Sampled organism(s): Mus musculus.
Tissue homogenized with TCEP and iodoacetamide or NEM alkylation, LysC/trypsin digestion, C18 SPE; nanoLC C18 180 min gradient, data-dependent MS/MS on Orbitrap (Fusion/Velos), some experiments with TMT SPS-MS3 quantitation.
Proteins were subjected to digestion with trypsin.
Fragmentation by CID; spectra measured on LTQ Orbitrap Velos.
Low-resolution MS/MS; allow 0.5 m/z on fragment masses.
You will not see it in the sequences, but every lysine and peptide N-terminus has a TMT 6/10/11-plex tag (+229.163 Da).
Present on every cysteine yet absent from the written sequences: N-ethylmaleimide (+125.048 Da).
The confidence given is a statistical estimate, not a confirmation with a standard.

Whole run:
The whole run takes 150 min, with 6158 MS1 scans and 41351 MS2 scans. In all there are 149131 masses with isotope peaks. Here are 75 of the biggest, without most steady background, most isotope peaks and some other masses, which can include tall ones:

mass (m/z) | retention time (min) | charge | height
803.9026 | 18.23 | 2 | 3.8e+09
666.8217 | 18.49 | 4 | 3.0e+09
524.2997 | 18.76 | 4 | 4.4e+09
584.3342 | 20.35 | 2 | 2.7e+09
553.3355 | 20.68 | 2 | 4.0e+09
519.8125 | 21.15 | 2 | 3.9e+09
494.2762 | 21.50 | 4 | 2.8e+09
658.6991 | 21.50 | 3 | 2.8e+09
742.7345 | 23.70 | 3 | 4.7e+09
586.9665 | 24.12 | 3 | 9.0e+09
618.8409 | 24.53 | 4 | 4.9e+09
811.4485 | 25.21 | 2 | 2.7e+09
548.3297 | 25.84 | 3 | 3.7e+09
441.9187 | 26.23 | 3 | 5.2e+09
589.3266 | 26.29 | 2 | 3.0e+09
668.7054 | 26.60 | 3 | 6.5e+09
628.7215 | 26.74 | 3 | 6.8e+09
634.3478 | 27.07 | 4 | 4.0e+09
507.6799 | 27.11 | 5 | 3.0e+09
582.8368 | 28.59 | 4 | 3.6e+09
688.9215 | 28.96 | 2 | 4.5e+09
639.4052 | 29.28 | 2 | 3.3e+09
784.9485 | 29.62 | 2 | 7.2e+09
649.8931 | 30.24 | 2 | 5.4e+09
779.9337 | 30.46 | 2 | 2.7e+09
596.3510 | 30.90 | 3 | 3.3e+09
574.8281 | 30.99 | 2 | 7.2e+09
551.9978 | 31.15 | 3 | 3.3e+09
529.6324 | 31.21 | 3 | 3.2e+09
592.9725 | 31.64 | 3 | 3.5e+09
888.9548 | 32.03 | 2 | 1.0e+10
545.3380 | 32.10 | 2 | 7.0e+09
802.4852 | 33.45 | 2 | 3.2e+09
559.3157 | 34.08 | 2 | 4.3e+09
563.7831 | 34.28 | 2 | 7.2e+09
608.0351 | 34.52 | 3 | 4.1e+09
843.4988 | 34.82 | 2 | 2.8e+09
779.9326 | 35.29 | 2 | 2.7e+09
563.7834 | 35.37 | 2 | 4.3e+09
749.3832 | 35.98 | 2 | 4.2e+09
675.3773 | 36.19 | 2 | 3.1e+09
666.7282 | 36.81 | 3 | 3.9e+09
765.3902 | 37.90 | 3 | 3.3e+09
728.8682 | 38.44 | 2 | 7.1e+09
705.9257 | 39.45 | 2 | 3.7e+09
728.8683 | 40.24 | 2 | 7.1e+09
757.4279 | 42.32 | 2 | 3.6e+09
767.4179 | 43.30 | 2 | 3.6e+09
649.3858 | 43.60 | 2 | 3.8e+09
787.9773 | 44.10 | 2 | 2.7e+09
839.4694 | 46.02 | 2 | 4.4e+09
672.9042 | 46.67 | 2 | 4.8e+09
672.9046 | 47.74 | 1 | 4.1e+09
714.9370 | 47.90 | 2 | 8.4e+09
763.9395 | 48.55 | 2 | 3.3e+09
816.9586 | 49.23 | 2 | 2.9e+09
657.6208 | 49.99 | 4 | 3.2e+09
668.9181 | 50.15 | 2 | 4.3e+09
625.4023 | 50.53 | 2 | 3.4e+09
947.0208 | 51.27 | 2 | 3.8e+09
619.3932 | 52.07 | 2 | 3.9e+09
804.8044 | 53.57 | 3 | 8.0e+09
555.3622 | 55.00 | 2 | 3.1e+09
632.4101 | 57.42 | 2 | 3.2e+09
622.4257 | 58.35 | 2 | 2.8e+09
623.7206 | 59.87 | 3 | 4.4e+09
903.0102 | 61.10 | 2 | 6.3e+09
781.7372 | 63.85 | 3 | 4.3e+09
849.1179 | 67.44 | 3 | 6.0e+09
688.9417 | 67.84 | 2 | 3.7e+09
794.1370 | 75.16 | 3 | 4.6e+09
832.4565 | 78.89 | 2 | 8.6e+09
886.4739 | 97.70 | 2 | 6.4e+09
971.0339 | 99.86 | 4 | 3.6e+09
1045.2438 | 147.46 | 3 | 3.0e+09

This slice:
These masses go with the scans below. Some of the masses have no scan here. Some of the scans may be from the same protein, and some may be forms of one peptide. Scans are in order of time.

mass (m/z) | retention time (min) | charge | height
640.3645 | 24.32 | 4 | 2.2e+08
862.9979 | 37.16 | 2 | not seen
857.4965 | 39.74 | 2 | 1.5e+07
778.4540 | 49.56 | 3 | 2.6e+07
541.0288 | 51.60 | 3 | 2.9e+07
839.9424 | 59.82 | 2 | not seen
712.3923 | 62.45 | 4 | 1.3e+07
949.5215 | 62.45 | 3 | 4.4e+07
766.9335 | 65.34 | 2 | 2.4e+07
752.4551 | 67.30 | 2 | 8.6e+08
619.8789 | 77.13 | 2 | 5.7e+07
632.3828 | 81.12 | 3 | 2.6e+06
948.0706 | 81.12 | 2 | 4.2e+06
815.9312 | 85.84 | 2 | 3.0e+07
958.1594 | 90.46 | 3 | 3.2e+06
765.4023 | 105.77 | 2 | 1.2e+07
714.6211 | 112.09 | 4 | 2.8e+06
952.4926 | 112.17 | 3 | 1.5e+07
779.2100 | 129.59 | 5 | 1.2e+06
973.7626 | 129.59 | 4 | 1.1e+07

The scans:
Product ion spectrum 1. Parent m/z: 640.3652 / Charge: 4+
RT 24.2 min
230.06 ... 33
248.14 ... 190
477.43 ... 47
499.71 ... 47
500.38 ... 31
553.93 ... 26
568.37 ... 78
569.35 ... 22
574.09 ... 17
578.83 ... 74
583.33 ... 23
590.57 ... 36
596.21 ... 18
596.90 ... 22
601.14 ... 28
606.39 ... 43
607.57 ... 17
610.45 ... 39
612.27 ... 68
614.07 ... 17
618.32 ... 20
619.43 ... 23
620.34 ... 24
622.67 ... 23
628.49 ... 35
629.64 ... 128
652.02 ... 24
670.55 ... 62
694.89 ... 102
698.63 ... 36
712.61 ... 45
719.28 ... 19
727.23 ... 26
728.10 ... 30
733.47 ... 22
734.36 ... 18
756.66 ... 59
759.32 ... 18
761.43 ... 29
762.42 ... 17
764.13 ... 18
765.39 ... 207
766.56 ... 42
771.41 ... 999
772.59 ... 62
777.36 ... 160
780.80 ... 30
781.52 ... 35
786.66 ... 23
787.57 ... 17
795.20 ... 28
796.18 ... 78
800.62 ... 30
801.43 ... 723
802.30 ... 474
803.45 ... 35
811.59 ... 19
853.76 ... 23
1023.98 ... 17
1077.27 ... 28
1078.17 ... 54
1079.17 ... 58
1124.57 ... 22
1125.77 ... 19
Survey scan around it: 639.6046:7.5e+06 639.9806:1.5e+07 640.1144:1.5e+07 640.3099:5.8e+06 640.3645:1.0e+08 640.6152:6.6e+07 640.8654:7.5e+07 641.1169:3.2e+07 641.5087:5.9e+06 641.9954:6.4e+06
Assignments: -
Candidates: unassigned

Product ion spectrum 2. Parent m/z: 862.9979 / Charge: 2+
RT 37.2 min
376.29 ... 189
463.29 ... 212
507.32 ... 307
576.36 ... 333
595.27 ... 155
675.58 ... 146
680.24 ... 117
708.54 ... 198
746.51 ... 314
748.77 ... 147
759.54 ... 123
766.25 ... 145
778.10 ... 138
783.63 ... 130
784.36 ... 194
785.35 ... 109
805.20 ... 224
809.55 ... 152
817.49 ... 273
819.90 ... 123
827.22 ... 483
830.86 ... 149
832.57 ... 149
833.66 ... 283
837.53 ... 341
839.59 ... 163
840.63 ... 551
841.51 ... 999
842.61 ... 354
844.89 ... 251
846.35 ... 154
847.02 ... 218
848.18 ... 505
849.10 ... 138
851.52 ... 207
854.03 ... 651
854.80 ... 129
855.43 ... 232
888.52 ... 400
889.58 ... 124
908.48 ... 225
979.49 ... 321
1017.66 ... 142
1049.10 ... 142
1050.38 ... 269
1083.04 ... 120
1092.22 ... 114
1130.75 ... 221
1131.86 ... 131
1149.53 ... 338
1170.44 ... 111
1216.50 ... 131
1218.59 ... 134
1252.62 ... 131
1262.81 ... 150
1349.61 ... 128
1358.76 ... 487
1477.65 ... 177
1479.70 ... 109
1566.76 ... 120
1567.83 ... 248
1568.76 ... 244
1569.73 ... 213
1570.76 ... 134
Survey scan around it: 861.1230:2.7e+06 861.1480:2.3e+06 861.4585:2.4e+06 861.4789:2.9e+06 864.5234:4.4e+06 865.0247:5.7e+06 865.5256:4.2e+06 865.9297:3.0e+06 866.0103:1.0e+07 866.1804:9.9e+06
Assignments: 854.03 = precursor-18^2; 1358.76 = y10; 888.52 = y7; 837.53 = b4; 1149.53 = b8; 576.36 = y3; 979.49 = b6; 746.51 = y5; 817.49 = y6; 1050.38 = b7; 908.48 = b5; 1130.75 = y9; 463.29 = y2; 376.29 = y1; 595.27 = b2; 1262.81 = b9; 675.58 = y4 or b10^2; 1017.66 = y8; 1131.86 = y9 isotope; 1349.61 = b10; 889.58 = y7 isotope; 680.24 = a3 or y10^2
Candidates:
#1 HCLEAAAVLSK, 0.99
Protein: Pyruvate dehydrogenase E1 component subunit beta, mitochondrial (Pdhb, Q9D051)

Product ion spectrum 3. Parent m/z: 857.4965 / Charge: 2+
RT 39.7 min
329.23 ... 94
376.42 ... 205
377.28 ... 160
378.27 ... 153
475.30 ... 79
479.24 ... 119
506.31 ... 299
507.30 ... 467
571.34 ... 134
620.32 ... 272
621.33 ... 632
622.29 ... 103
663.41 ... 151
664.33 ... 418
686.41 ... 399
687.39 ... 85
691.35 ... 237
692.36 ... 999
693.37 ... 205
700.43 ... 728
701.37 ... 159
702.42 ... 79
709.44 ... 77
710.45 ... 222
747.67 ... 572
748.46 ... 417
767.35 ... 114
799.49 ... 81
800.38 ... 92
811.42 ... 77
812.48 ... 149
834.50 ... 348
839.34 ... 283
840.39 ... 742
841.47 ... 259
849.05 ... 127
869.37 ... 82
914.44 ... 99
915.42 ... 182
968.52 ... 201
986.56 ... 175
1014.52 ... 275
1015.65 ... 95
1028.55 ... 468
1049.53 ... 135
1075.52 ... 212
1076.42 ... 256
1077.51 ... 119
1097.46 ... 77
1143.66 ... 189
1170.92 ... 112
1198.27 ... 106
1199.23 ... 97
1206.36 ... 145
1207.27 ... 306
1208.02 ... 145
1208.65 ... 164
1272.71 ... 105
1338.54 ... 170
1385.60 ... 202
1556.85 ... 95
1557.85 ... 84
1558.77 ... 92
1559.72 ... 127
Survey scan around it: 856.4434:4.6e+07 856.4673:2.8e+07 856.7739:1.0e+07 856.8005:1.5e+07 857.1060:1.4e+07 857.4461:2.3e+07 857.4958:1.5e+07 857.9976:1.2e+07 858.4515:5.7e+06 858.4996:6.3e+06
Assignments: 700.43 = y4; 1028.55 = y7; 686.41 = b4; 1014.52 = b7; 1385.60 = y10; 1143.66 = y8; 915.42 = b6; 986.56 = a7; 701.37 = y4 isotope; 571.34 = b3; 1272.71 = y9; 914.44 = y6; 1015.65 = b7 isotope; 329.23 = b1; 800.38 = b5; 687.39 = b4 isotope; 799.49 = y5; 475.30 = y2
Candidates:
#1 VLEDNS[Formyl]VPQVK, 0.90
Protein: Pyruvate dehydrogenase E1 component subunit beta, mitochondrial (Pdhb, Q9D051)

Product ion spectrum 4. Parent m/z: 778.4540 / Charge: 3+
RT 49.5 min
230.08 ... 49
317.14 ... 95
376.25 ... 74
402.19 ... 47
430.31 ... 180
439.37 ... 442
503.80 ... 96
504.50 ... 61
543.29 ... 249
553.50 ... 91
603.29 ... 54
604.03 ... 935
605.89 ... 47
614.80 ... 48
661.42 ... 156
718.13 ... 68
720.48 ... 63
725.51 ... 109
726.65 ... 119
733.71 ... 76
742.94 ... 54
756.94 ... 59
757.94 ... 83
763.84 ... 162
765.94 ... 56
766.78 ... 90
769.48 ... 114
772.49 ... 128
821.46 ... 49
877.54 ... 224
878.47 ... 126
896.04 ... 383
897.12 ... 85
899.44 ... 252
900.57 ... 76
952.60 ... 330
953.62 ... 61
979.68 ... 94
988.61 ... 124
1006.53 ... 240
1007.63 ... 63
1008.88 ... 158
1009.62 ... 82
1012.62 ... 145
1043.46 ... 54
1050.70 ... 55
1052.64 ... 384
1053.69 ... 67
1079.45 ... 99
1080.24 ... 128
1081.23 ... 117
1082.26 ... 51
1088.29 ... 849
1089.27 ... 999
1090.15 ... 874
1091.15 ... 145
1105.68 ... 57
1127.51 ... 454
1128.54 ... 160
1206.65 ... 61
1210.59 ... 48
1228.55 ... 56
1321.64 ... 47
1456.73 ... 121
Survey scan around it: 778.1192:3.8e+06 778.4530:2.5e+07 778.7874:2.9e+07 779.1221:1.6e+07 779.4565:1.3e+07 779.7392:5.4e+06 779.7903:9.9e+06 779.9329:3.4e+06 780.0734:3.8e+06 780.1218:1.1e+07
Assignments: 604.03 = y7^2; 1127.51 = b7; 439.37 = y4^2; 896.04 = y11^2; 952.60 = y12^2; 899.44 = b5; 543.29 = b3; 1006.53 = y5; 877.54 = y4; 430.31 = b2; 1128.54 = b7 isotope; 1008.88 = y13^2; 661.42 = y8^2; 1012.62 = b6; 772.49 = precursor-18^3; 878.47 = y4 isotope; 988.61 = y5-18; 1456.73 = b10; 503.80 = y5^2; 317.14 = b1; 979.68 = b13^2; 553.50 = y6^2; 900.57 = b5 isotope; 376.25 = y1; 718.13 = y9^2; 1007.63 = y5 isotope; 1206.65 = y7; 1105.68 = y6; 1228.55 = b8; 614.80 = b8^2; 1210.59 = b8-18; 402.19 = a2; 1321.64 = y8; 605.89 = b8-18^2
Candidates:
#1 SIICQIDTVEGSKK, 0.99
Protein: Intermembrane lipid transfer protein VPS13A (Vps13a, Q5H8C4)

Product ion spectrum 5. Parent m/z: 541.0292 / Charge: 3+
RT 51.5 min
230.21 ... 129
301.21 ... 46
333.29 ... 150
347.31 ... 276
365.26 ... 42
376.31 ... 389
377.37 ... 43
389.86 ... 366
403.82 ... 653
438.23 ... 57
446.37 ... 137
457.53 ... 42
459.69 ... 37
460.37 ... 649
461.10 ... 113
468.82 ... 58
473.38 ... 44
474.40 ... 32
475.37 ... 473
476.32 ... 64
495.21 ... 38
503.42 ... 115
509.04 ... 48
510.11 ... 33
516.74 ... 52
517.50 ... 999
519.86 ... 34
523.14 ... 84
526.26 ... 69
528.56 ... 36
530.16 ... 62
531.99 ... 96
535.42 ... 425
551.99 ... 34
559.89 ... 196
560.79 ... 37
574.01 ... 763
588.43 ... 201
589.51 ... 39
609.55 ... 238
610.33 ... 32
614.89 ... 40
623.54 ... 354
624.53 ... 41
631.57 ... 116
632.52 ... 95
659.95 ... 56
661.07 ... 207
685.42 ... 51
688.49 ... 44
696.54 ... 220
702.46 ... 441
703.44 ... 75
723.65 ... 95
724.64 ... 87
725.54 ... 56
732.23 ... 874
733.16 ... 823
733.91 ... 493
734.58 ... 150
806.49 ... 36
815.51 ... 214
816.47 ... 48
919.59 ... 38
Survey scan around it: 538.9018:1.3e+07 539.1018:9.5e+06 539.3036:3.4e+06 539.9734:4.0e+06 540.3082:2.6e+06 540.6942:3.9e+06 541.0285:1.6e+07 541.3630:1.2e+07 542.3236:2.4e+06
Assignments: 574.01 = b6^2; 403.82 = y5^2; 460.37 = y6^2; 475.37 = y2; 702.46 = b2; 535.42 = precursor-18^3; 376.31 = y1; 623.54 = b7^2; 347.31 = y4^2; 815.51 = b3; 703.44 = b2 isotope; 476.32 = y2 isotope; 685.42 = b2-17; 816.47 = b3 isotope; 377.37 = y1 isotope; 919.59 = y6; 806.49 = y5
Candidates:
#1 KDIIFAVK, 0.95
Protein: Pyruvate dehydrogenase E1 component subunit beta, mitochondrial (Pdhb, Q9D051)

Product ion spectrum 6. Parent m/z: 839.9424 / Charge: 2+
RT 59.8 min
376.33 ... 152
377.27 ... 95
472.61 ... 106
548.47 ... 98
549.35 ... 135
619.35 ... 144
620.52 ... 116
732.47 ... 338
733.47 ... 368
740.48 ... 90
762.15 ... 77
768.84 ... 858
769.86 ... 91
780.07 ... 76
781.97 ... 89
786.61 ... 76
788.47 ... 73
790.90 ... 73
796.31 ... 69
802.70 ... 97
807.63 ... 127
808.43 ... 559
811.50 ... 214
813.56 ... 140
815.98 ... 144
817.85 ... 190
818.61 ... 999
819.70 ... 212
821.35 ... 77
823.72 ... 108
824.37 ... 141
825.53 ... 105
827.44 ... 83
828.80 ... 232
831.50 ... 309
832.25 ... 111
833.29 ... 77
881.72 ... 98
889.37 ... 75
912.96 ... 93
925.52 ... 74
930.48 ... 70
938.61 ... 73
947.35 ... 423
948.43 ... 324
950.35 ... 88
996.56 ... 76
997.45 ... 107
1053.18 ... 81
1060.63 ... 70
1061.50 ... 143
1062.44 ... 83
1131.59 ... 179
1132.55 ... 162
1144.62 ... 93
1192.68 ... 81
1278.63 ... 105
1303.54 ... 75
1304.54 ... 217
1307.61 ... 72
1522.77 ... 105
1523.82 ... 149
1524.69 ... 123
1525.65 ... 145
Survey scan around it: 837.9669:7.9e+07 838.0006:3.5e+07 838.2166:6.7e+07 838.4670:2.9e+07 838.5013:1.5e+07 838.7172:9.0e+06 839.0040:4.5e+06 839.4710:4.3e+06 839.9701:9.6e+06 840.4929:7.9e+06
Assignments: 947.35 = y5; 732.47 = b4; 948.43 = y5 isotope; 811.50 = b5-18; 376.33 = y1; 619.35 = b3; 1303.54 = b8; 930.48 = y5-17; 1060.63 = y6
Candidates:
#1 NQFIPCMDK, 0.95
Protein: Transformation/transcription domain-associated protein (Trrap, A0A1D5RLL4)

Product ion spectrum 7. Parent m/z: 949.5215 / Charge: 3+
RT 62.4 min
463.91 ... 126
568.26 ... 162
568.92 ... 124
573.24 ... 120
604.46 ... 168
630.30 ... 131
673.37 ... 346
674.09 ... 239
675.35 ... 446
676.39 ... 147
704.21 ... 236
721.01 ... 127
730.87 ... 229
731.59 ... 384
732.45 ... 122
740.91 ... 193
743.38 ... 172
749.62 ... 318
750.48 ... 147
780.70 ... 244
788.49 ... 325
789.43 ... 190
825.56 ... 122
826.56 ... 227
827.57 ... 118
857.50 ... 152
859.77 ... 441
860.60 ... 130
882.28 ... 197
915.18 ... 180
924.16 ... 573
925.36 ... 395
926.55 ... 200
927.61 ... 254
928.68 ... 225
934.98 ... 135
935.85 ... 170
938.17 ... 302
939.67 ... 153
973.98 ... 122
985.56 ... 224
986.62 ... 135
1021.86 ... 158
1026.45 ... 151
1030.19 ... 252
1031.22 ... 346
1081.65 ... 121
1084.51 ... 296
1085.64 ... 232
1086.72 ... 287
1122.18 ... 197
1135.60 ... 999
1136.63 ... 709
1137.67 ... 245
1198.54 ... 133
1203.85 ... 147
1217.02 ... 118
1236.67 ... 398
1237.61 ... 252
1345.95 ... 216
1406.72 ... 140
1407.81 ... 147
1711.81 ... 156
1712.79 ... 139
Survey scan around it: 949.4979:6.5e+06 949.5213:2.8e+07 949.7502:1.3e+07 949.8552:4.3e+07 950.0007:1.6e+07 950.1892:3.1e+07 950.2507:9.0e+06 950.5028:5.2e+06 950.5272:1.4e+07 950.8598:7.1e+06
Assignments: 1135.60 = y7; 1136.63 = y7 isotope; 675.35 = y3; 1236.67 = y8; 788.49 = y4; 749.62 = b13^2; 1084.51 = b9; 1086.72 = b19^2; 1237.61 = y8 isotope; 1030.19 = b18^2; 1085.64 = b9 isotope; 985.56 = b8; 882.28 = y13^2; 1122.18 = b20^2; 789.43 = y4 isotope; 743.38 = b6; 568.26 = y7^2; 1711.81 = b15; 857.50 = b7; 676.39 = y3 isotope; 1407.81 = y10 isotope; 1406.72 = y10; 1712.79 = b15 isotope; 986.62 = b8 isotope; 1198.54 = b10; 630.30 = b5; 721.01 = b12^2; 573.24 = b4; 1217.02 = y20^2
Candidates:
#1 NASAGLNQVNNQGLTPLHLACK, 0.99
Protein: 85/88 kDa calcium-independent phospholipase A2 (Pla2g6, P97819)

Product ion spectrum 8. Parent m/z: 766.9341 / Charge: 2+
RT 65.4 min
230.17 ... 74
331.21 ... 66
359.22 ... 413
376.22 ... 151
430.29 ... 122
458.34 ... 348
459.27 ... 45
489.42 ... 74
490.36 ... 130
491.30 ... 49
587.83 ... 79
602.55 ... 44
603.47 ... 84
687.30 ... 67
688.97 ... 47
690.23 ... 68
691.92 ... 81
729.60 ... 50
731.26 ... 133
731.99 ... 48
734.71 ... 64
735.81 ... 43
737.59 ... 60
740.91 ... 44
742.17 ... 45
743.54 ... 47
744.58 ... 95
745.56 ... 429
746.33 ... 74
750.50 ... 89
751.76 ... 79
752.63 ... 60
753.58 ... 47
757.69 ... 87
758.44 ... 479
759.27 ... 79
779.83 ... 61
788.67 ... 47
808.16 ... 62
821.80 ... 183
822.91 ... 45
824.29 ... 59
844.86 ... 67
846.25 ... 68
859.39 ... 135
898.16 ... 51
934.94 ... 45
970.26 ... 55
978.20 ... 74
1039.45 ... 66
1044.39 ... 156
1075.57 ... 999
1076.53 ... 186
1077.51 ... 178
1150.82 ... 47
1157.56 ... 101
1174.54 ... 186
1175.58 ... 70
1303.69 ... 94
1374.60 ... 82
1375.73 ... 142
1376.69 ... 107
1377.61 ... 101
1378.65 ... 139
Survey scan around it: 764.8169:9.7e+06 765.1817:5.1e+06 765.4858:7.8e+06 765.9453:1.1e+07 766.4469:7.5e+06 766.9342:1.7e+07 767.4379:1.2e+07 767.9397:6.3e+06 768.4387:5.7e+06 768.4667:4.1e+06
Assignments: 1075.57 = y6; 359.22 = b1; 458.34 = b2; 1076.53 = y6 isotope; 1174.54 = y7; 1044.39 = b6; 376.22 = y1; 430.29 = a2; 1157.56 = b7; 750.50 = y4; 757.69 = precursor-18^2; 603.47 = y3; 587.83 = y7^2; 489.42 = y2; 1175.58 = y7 isotope; 331.21 = a1; 459.27 = b2 isotope
Candidates:
#1 EVPCFNIK, 0.99
Protein: Intermembrane lipid transfer protein VPS13A (Vps13a, Q5H8C4)

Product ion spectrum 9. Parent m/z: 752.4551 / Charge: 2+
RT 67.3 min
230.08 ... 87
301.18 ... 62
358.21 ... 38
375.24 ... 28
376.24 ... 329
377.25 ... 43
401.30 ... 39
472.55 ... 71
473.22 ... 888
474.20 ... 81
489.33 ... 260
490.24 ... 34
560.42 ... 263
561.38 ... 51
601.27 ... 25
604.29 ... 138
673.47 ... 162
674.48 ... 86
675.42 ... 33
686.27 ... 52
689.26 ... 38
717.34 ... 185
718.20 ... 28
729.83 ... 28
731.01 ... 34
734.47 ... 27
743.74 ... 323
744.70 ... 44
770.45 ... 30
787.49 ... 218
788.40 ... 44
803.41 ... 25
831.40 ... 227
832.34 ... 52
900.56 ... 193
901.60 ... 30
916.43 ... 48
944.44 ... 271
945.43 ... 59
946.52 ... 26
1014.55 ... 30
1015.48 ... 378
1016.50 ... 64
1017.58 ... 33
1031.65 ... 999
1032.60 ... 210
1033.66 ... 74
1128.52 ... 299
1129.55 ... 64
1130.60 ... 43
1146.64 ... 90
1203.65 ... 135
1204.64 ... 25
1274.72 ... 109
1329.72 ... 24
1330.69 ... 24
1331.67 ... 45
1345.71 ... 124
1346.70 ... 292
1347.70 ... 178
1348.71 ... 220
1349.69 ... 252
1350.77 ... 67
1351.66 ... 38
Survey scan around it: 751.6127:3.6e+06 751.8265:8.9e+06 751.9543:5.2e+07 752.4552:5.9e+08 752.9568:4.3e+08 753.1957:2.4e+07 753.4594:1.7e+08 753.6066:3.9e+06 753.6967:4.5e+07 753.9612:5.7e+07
Assignments: 1031.65 = y7; 473.22 = b3; 1015.48 = b8; 376.24 = y1; 743.74 = precursor-18^2; 1128.52 = b9; 944.44 = b7; 560.42 = y3; 489.33 = y2; 831.40 = b6; 787.49 = y5; 1032.60 = y7 isotope; 900.56 = y6; 717.34 = b5; 673.47 = y4; 604.29 = b4; 1203.65 = y9; 1146.64 = y8; 674.48 = y4 isotope; 474.20 = b3 isotope; 1016.50 = b8 isotope; 301.18 = b1; 945.43 = b7 isotope; 832.34 = b6 isotope; 561.38 = y3 isotope; 916.43 = a7; 788.40 = y5 isotope; 377.25 = y1 isotope; 490.24 = y2 isotope; 901.60 = y6 isotope; 1014.55 = y7-17; 770.45 = y5-17; 718.20 = b5 isotope; 803.41 = a6; 1204.64 = y9 isotope
Candidates:
#1 AGDMLNLALK, 0.99
Protein: Peroxisomal membrane protein PEX13 (Pex13, Q9D0K1)

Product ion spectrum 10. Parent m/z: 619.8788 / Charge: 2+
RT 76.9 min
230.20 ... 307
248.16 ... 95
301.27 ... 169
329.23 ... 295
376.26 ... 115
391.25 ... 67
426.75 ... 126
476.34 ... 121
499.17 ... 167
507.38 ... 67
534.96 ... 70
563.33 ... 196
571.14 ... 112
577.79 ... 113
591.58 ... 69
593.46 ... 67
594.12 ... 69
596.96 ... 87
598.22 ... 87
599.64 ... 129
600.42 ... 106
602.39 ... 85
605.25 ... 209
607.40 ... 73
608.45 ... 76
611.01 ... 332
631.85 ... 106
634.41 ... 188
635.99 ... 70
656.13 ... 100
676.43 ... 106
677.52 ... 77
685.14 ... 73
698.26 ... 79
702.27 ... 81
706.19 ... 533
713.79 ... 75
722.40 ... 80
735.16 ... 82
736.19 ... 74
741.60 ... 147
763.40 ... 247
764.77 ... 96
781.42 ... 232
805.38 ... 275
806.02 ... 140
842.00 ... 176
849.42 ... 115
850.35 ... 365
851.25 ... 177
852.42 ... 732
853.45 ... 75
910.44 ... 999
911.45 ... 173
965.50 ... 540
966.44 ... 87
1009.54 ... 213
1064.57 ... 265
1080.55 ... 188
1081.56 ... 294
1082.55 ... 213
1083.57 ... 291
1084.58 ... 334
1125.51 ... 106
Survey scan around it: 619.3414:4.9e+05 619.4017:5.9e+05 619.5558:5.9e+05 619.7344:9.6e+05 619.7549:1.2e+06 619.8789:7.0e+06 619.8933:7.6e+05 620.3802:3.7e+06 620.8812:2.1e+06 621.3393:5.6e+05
Assignments: 910.44 = y8; 852.42 = b6; 965.50 = b7; 611.01 = precursor-18^2; 329.23 = b1; 1064.57 = b8; 763.40 = y7; 781.42 = b5; 605.25 = y5; 563.33 = b3; 634.41 = b4; 911.45 = y8 isotope; 301.27 = a1; 476.34 = b2; 676.43 = y6; 966.44 = b7 isotope; 853.45 = b6 isotope
Candidates:
#1 VFSAFALVR, 0.99
Protein: Peroxisomal membrane protein PEX13 (Pex13, Q9D0K1)

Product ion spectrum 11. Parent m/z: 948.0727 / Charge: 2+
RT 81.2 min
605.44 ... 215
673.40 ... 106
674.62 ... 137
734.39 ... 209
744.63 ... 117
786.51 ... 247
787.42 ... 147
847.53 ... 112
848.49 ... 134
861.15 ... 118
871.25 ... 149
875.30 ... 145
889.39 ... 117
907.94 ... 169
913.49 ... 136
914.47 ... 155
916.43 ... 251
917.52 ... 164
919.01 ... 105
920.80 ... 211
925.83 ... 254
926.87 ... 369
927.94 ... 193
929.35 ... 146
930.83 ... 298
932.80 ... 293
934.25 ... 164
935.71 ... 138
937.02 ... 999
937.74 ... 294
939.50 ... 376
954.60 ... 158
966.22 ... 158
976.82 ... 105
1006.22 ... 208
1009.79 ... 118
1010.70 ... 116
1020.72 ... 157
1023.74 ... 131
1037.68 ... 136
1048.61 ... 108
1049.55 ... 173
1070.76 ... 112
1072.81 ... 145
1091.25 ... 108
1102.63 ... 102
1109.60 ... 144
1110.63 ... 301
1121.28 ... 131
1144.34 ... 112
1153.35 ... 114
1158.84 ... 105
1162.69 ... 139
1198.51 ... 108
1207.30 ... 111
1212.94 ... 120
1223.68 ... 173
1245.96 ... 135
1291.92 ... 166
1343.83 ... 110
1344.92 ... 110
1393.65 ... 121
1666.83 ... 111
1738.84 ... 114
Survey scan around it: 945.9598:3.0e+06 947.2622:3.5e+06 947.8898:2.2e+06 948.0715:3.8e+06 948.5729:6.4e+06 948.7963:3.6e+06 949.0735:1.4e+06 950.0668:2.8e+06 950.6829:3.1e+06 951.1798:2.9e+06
Assignments: 939.50 = precursor-18^2; 786.51 = b6; 605.44 = y3; 734.39 = y4; 787.42 = b6 isotope; 1109.60 = y7; 847.53 = y5; 1048.61 = b8; 673.40 = b5
Candidates:
#1 TATGLLYVIETQK, 0.90
Protein: Intermembrane lipid transfer protein VPS13A (Vps13a, Q5H8C4)

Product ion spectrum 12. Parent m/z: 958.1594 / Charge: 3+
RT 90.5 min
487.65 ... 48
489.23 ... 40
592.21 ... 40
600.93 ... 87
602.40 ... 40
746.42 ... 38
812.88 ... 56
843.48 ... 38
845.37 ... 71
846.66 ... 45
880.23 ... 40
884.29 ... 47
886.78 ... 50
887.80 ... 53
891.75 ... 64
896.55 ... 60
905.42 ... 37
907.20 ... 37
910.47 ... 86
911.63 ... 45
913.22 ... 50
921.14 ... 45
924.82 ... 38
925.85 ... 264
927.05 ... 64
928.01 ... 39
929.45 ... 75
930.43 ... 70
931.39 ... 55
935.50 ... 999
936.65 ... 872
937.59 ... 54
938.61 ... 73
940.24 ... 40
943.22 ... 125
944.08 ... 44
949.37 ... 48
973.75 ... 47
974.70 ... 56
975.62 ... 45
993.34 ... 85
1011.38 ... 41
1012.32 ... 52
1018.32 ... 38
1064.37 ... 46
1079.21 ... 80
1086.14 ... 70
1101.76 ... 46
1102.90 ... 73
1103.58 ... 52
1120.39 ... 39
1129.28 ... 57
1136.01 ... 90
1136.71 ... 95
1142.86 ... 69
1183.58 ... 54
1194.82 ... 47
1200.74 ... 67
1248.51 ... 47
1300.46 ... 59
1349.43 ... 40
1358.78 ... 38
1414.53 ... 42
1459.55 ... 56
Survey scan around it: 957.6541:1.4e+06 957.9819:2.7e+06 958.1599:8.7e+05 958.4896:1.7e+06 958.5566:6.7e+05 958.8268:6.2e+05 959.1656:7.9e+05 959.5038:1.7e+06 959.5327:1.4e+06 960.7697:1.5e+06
Assignments: 600.93 = b8^2; 1200.74 = b8; 1101.76 = b7; 1349.43 = b21^2
Candidates:
#1 FQQLVQQVALGTM[Oxidation]AHCQNLTDR at M+1, 0.40
#2 FQQLVQQVALGTM[Oxidation]AHCQN[Deamidated]LTDR, 0.20
#3 FQQLVQQVALGTM[Oxidation]AHCQ[Deamidated]NLTDR, 0.05
Protein: Elongation factor Ts, mitochondrial (Tsfm, Q9CZR8), if the peptide is right

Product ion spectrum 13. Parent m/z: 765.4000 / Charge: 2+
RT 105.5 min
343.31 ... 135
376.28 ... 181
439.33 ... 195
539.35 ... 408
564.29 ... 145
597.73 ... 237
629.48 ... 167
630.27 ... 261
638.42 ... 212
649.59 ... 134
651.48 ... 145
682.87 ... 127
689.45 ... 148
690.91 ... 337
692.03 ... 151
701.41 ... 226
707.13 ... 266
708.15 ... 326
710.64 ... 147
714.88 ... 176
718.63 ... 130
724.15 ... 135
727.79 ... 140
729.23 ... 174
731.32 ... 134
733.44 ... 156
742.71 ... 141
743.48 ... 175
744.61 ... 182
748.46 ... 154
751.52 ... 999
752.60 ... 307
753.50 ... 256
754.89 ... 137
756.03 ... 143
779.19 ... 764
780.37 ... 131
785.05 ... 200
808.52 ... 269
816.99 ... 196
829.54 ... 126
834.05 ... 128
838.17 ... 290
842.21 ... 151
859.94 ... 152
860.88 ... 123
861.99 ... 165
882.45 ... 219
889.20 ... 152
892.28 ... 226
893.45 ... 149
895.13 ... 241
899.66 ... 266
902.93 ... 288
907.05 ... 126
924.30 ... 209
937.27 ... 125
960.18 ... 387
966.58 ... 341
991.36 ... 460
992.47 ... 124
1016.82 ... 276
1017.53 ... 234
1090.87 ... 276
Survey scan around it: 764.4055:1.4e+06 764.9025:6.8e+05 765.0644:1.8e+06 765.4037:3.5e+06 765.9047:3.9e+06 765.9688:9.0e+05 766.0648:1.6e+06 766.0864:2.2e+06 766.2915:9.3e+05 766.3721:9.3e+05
Assignments: 751.52 = b5; 779.19 = y6; 991.36 = y8; 539.35 = b3; 966.58 = b7; 752.60 = b5 isotope; 892.28 = y7; 638.42 = b4; 733.44 = b5-18; 893.45 = y7 isotope; 564.29 = y4; 343.31 = b1; 780.37 = y6 isotope; 992.47 = y8 isotope
Candidates:
#1 LPVVISQCGEM, 0.99
Protein: Peptidyl-prolyl cis-trans isomerase (Q3UWH9)

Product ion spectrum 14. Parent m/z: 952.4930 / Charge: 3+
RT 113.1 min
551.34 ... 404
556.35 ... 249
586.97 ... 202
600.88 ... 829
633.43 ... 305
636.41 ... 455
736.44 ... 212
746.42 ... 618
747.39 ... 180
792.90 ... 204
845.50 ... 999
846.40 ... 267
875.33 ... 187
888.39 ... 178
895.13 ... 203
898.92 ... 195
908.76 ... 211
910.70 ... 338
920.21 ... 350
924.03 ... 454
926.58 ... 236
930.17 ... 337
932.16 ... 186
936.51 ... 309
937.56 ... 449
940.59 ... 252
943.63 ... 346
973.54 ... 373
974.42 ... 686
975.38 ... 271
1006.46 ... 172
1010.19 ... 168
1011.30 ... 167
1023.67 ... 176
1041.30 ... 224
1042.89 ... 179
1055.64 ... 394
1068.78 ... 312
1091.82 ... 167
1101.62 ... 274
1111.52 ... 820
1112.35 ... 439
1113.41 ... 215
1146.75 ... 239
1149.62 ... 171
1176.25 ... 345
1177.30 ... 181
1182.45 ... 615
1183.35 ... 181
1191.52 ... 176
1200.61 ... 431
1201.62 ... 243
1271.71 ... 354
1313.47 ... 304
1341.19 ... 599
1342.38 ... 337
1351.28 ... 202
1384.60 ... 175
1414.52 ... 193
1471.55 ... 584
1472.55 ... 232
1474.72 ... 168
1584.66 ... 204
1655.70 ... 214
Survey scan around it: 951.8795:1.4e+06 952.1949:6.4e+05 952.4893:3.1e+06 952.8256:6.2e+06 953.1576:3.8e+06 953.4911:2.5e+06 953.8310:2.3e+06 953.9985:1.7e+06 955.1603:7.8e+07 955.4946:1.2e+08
Assignments: 845.50 = b5; 1111.52 = y8; 974.42 = y7; 746.42 = b4 or y6; 1182.45 = y9; 1341.19 = b21^2; 1471.55 = y12; 1112.35 = y8 isotope; 1200.61 = b8; 1055.64 = y18^2 or b16^2; 973.54 = b6; 1271.71 = b9; 1176.25 = y20^2; 633.43 = b3; 1313.47 = y10; 1101.62 = b7; 975.38 = y7 isotope; 846.40 = b5 isotope; 556.35 = y8^2; 1201.62 = b8 isotope; 1472.55 = y12 isotope; 1655.70 = y14; 736.44 = y12^2; 792.90 = y13^2; 1584.66 = y13; 1414.52 = y11; 1183.35 = y9 isotope; 1006.46 = y17^2
Candidates:
#1 FQQLVQQVALGTMAHCQNLTDR, 0.99
Protein: Elongation factor Ts, mitochondrial (Tsfm, Q9CZR8)

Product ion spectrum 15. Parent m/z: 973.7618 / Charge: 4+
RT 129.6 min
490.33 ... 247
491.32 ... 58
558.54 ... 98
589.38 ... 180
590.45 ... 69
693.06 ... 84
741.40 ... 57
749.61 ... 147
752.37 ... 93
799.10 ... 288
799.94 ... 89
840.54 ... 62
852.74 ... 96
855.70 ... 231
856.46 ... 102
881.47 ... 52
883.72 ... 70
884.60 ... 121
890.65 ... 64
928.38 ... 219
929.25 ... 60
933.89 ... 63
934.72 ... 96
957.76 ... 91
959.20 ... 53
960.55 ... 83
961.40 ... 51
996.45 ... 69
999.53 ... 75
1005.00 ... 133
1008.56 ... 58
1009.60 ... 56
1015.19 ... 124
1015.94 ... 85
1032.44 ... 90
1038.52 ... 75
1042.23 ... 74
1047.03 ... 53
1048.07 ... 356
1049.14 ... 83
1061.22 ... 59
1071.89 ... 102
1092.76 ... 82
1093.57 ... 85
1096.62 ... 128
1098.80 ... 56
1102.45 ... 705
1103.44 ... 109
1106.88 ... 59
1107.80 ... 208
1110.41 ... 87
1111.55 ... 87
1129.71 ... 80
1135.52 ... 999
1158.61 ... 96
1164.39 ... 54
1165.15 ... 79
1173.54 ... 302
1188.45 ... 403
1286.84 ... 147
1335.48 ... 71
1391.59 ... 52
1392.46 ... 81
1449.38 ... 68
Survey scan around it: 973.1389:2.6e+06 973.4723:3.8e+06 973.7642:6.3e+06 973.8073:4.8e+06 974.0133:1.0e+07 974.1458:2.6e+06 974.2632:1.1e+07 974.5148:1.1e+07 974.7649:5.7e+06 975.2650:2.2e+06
Assignments: 799.10 = b13^2; 490.33 = y2; 855.70 = b14^2; 928.38 = b23^3; 589.38 = y3; 749.61 = b12^2; 1015.19 = b17^2; 1071.89 = b18^2; 558.54 = b8^2; 852.74 = b21^3; 752.37 = y4; 957.76 = b16^2; 1110.41 = y7; 1093.57 = y7-17; 693.06 = b11^2; 1335.48 = b22^2; 590.45 = y3 isotope; 996.45 = y6; 840.54 = y11^2; 491.32 = y2 isotope; 1164.39 = b20^2; 1391.59 = b23^2; 881.47 = y5
Candidates:
#1 THLGHLLNPGDLVLGFDLANCNLNDEYVNK, 0.99
Protein: 60S ribosomal export protein NMD3 (Nmd3, Q99L48)

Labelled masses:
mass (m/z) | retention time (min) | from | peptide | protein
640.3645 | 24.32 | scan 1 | no label | -
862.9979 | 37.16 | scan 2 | HCLEAAAVLSK | Pdhb
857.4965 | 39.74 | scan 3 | VLEDNS[Formyl]VPQVK | Pdhb
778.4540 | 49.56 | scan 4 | SIICQIDTVEGSKK | Vps13a
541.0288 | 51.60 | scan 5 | KDIIFAVK | Pdhb
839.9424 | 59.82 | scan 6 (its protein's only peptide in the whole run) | NQFIPCMDK | Trrap (rests on one peptide)
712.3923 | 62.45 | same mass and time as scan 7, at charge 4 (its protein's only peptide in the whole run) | NASAGLNQVNNQGLTPLHLACK | Pla2g6 (rests on one peptide)
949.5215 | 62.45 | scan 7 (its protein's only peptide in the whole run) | NASAGLNQVNNQGLTPLHLACK | Pla2g6 (rests on one peptide)
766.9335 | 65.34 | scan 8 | EVPCFNIK | Vps13a
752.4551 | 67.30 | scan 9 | AGDMLNLALK | Pex13
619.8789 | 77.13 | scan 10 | VFSAFALVR | Pex13
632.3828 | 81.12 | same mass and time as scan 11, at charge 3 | TATGLLYVIETQK | Vps13a
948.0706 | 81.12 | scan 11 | TATGLLYVIETQK | Vps13a
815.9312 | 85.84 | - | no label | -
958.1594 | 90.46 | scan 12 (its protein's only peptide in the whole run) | FQQLVQQVALGTM[Oxidation]AHCQNLTDR at M+1 (only a guess) | Tsfm, if the peptide is right (rests on one peptide)
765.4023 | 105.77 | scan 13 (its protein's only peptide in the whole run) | LPVVISQCGEM | Peptidyl-prolyl cis-trans isomerase (Q3UWH9) (rests on one peptide)
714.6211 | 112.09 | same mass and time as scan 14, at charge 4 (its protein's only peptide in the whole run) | FQQLVQQVALGTMAHCQNLTDR | Tsfm (rests on one peptide)
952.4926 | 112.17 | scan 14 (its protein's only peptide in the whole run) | FQQLVQQVALGTMAHCQNLTDR | Tsfm (rests on one peptide)
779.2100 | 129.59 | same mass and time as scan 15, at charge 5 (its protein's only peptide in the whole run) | THLGHLLNPGDLVLGFDLANCNLNDEYVNK | Nmd3 (rests on one peptide)
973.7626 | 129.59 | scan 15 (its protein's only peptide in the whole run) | THLGHLLNPGDLVLGFDLANCNLNDEYVNK | Nmd3 (rests on one peptide)

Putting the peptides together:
- Scans 2, 3 and 5: 3 peptides of Pyruvate dehydrogenase E1 component subunit beta, mitochondrial (Pdhb, Q9D051). These scans cover residues 248-258 and 337-354 of its 359 residues.
- Scans 4, 8 and 11: 3 peptides of Intermembrane lipid transfer protein VPS13A (Vps13a, Q5H8C4). These scans cover residues 629-641, 1302-1309 and 1969-1982 of its 3166 residues.
- Scans 9 and 10: 2 peptides of Peroxisomal membrane protein PEX13 (Pex13, Q9D0K1). These scans cover residues 180-188 and 297-306 of its 405 residues.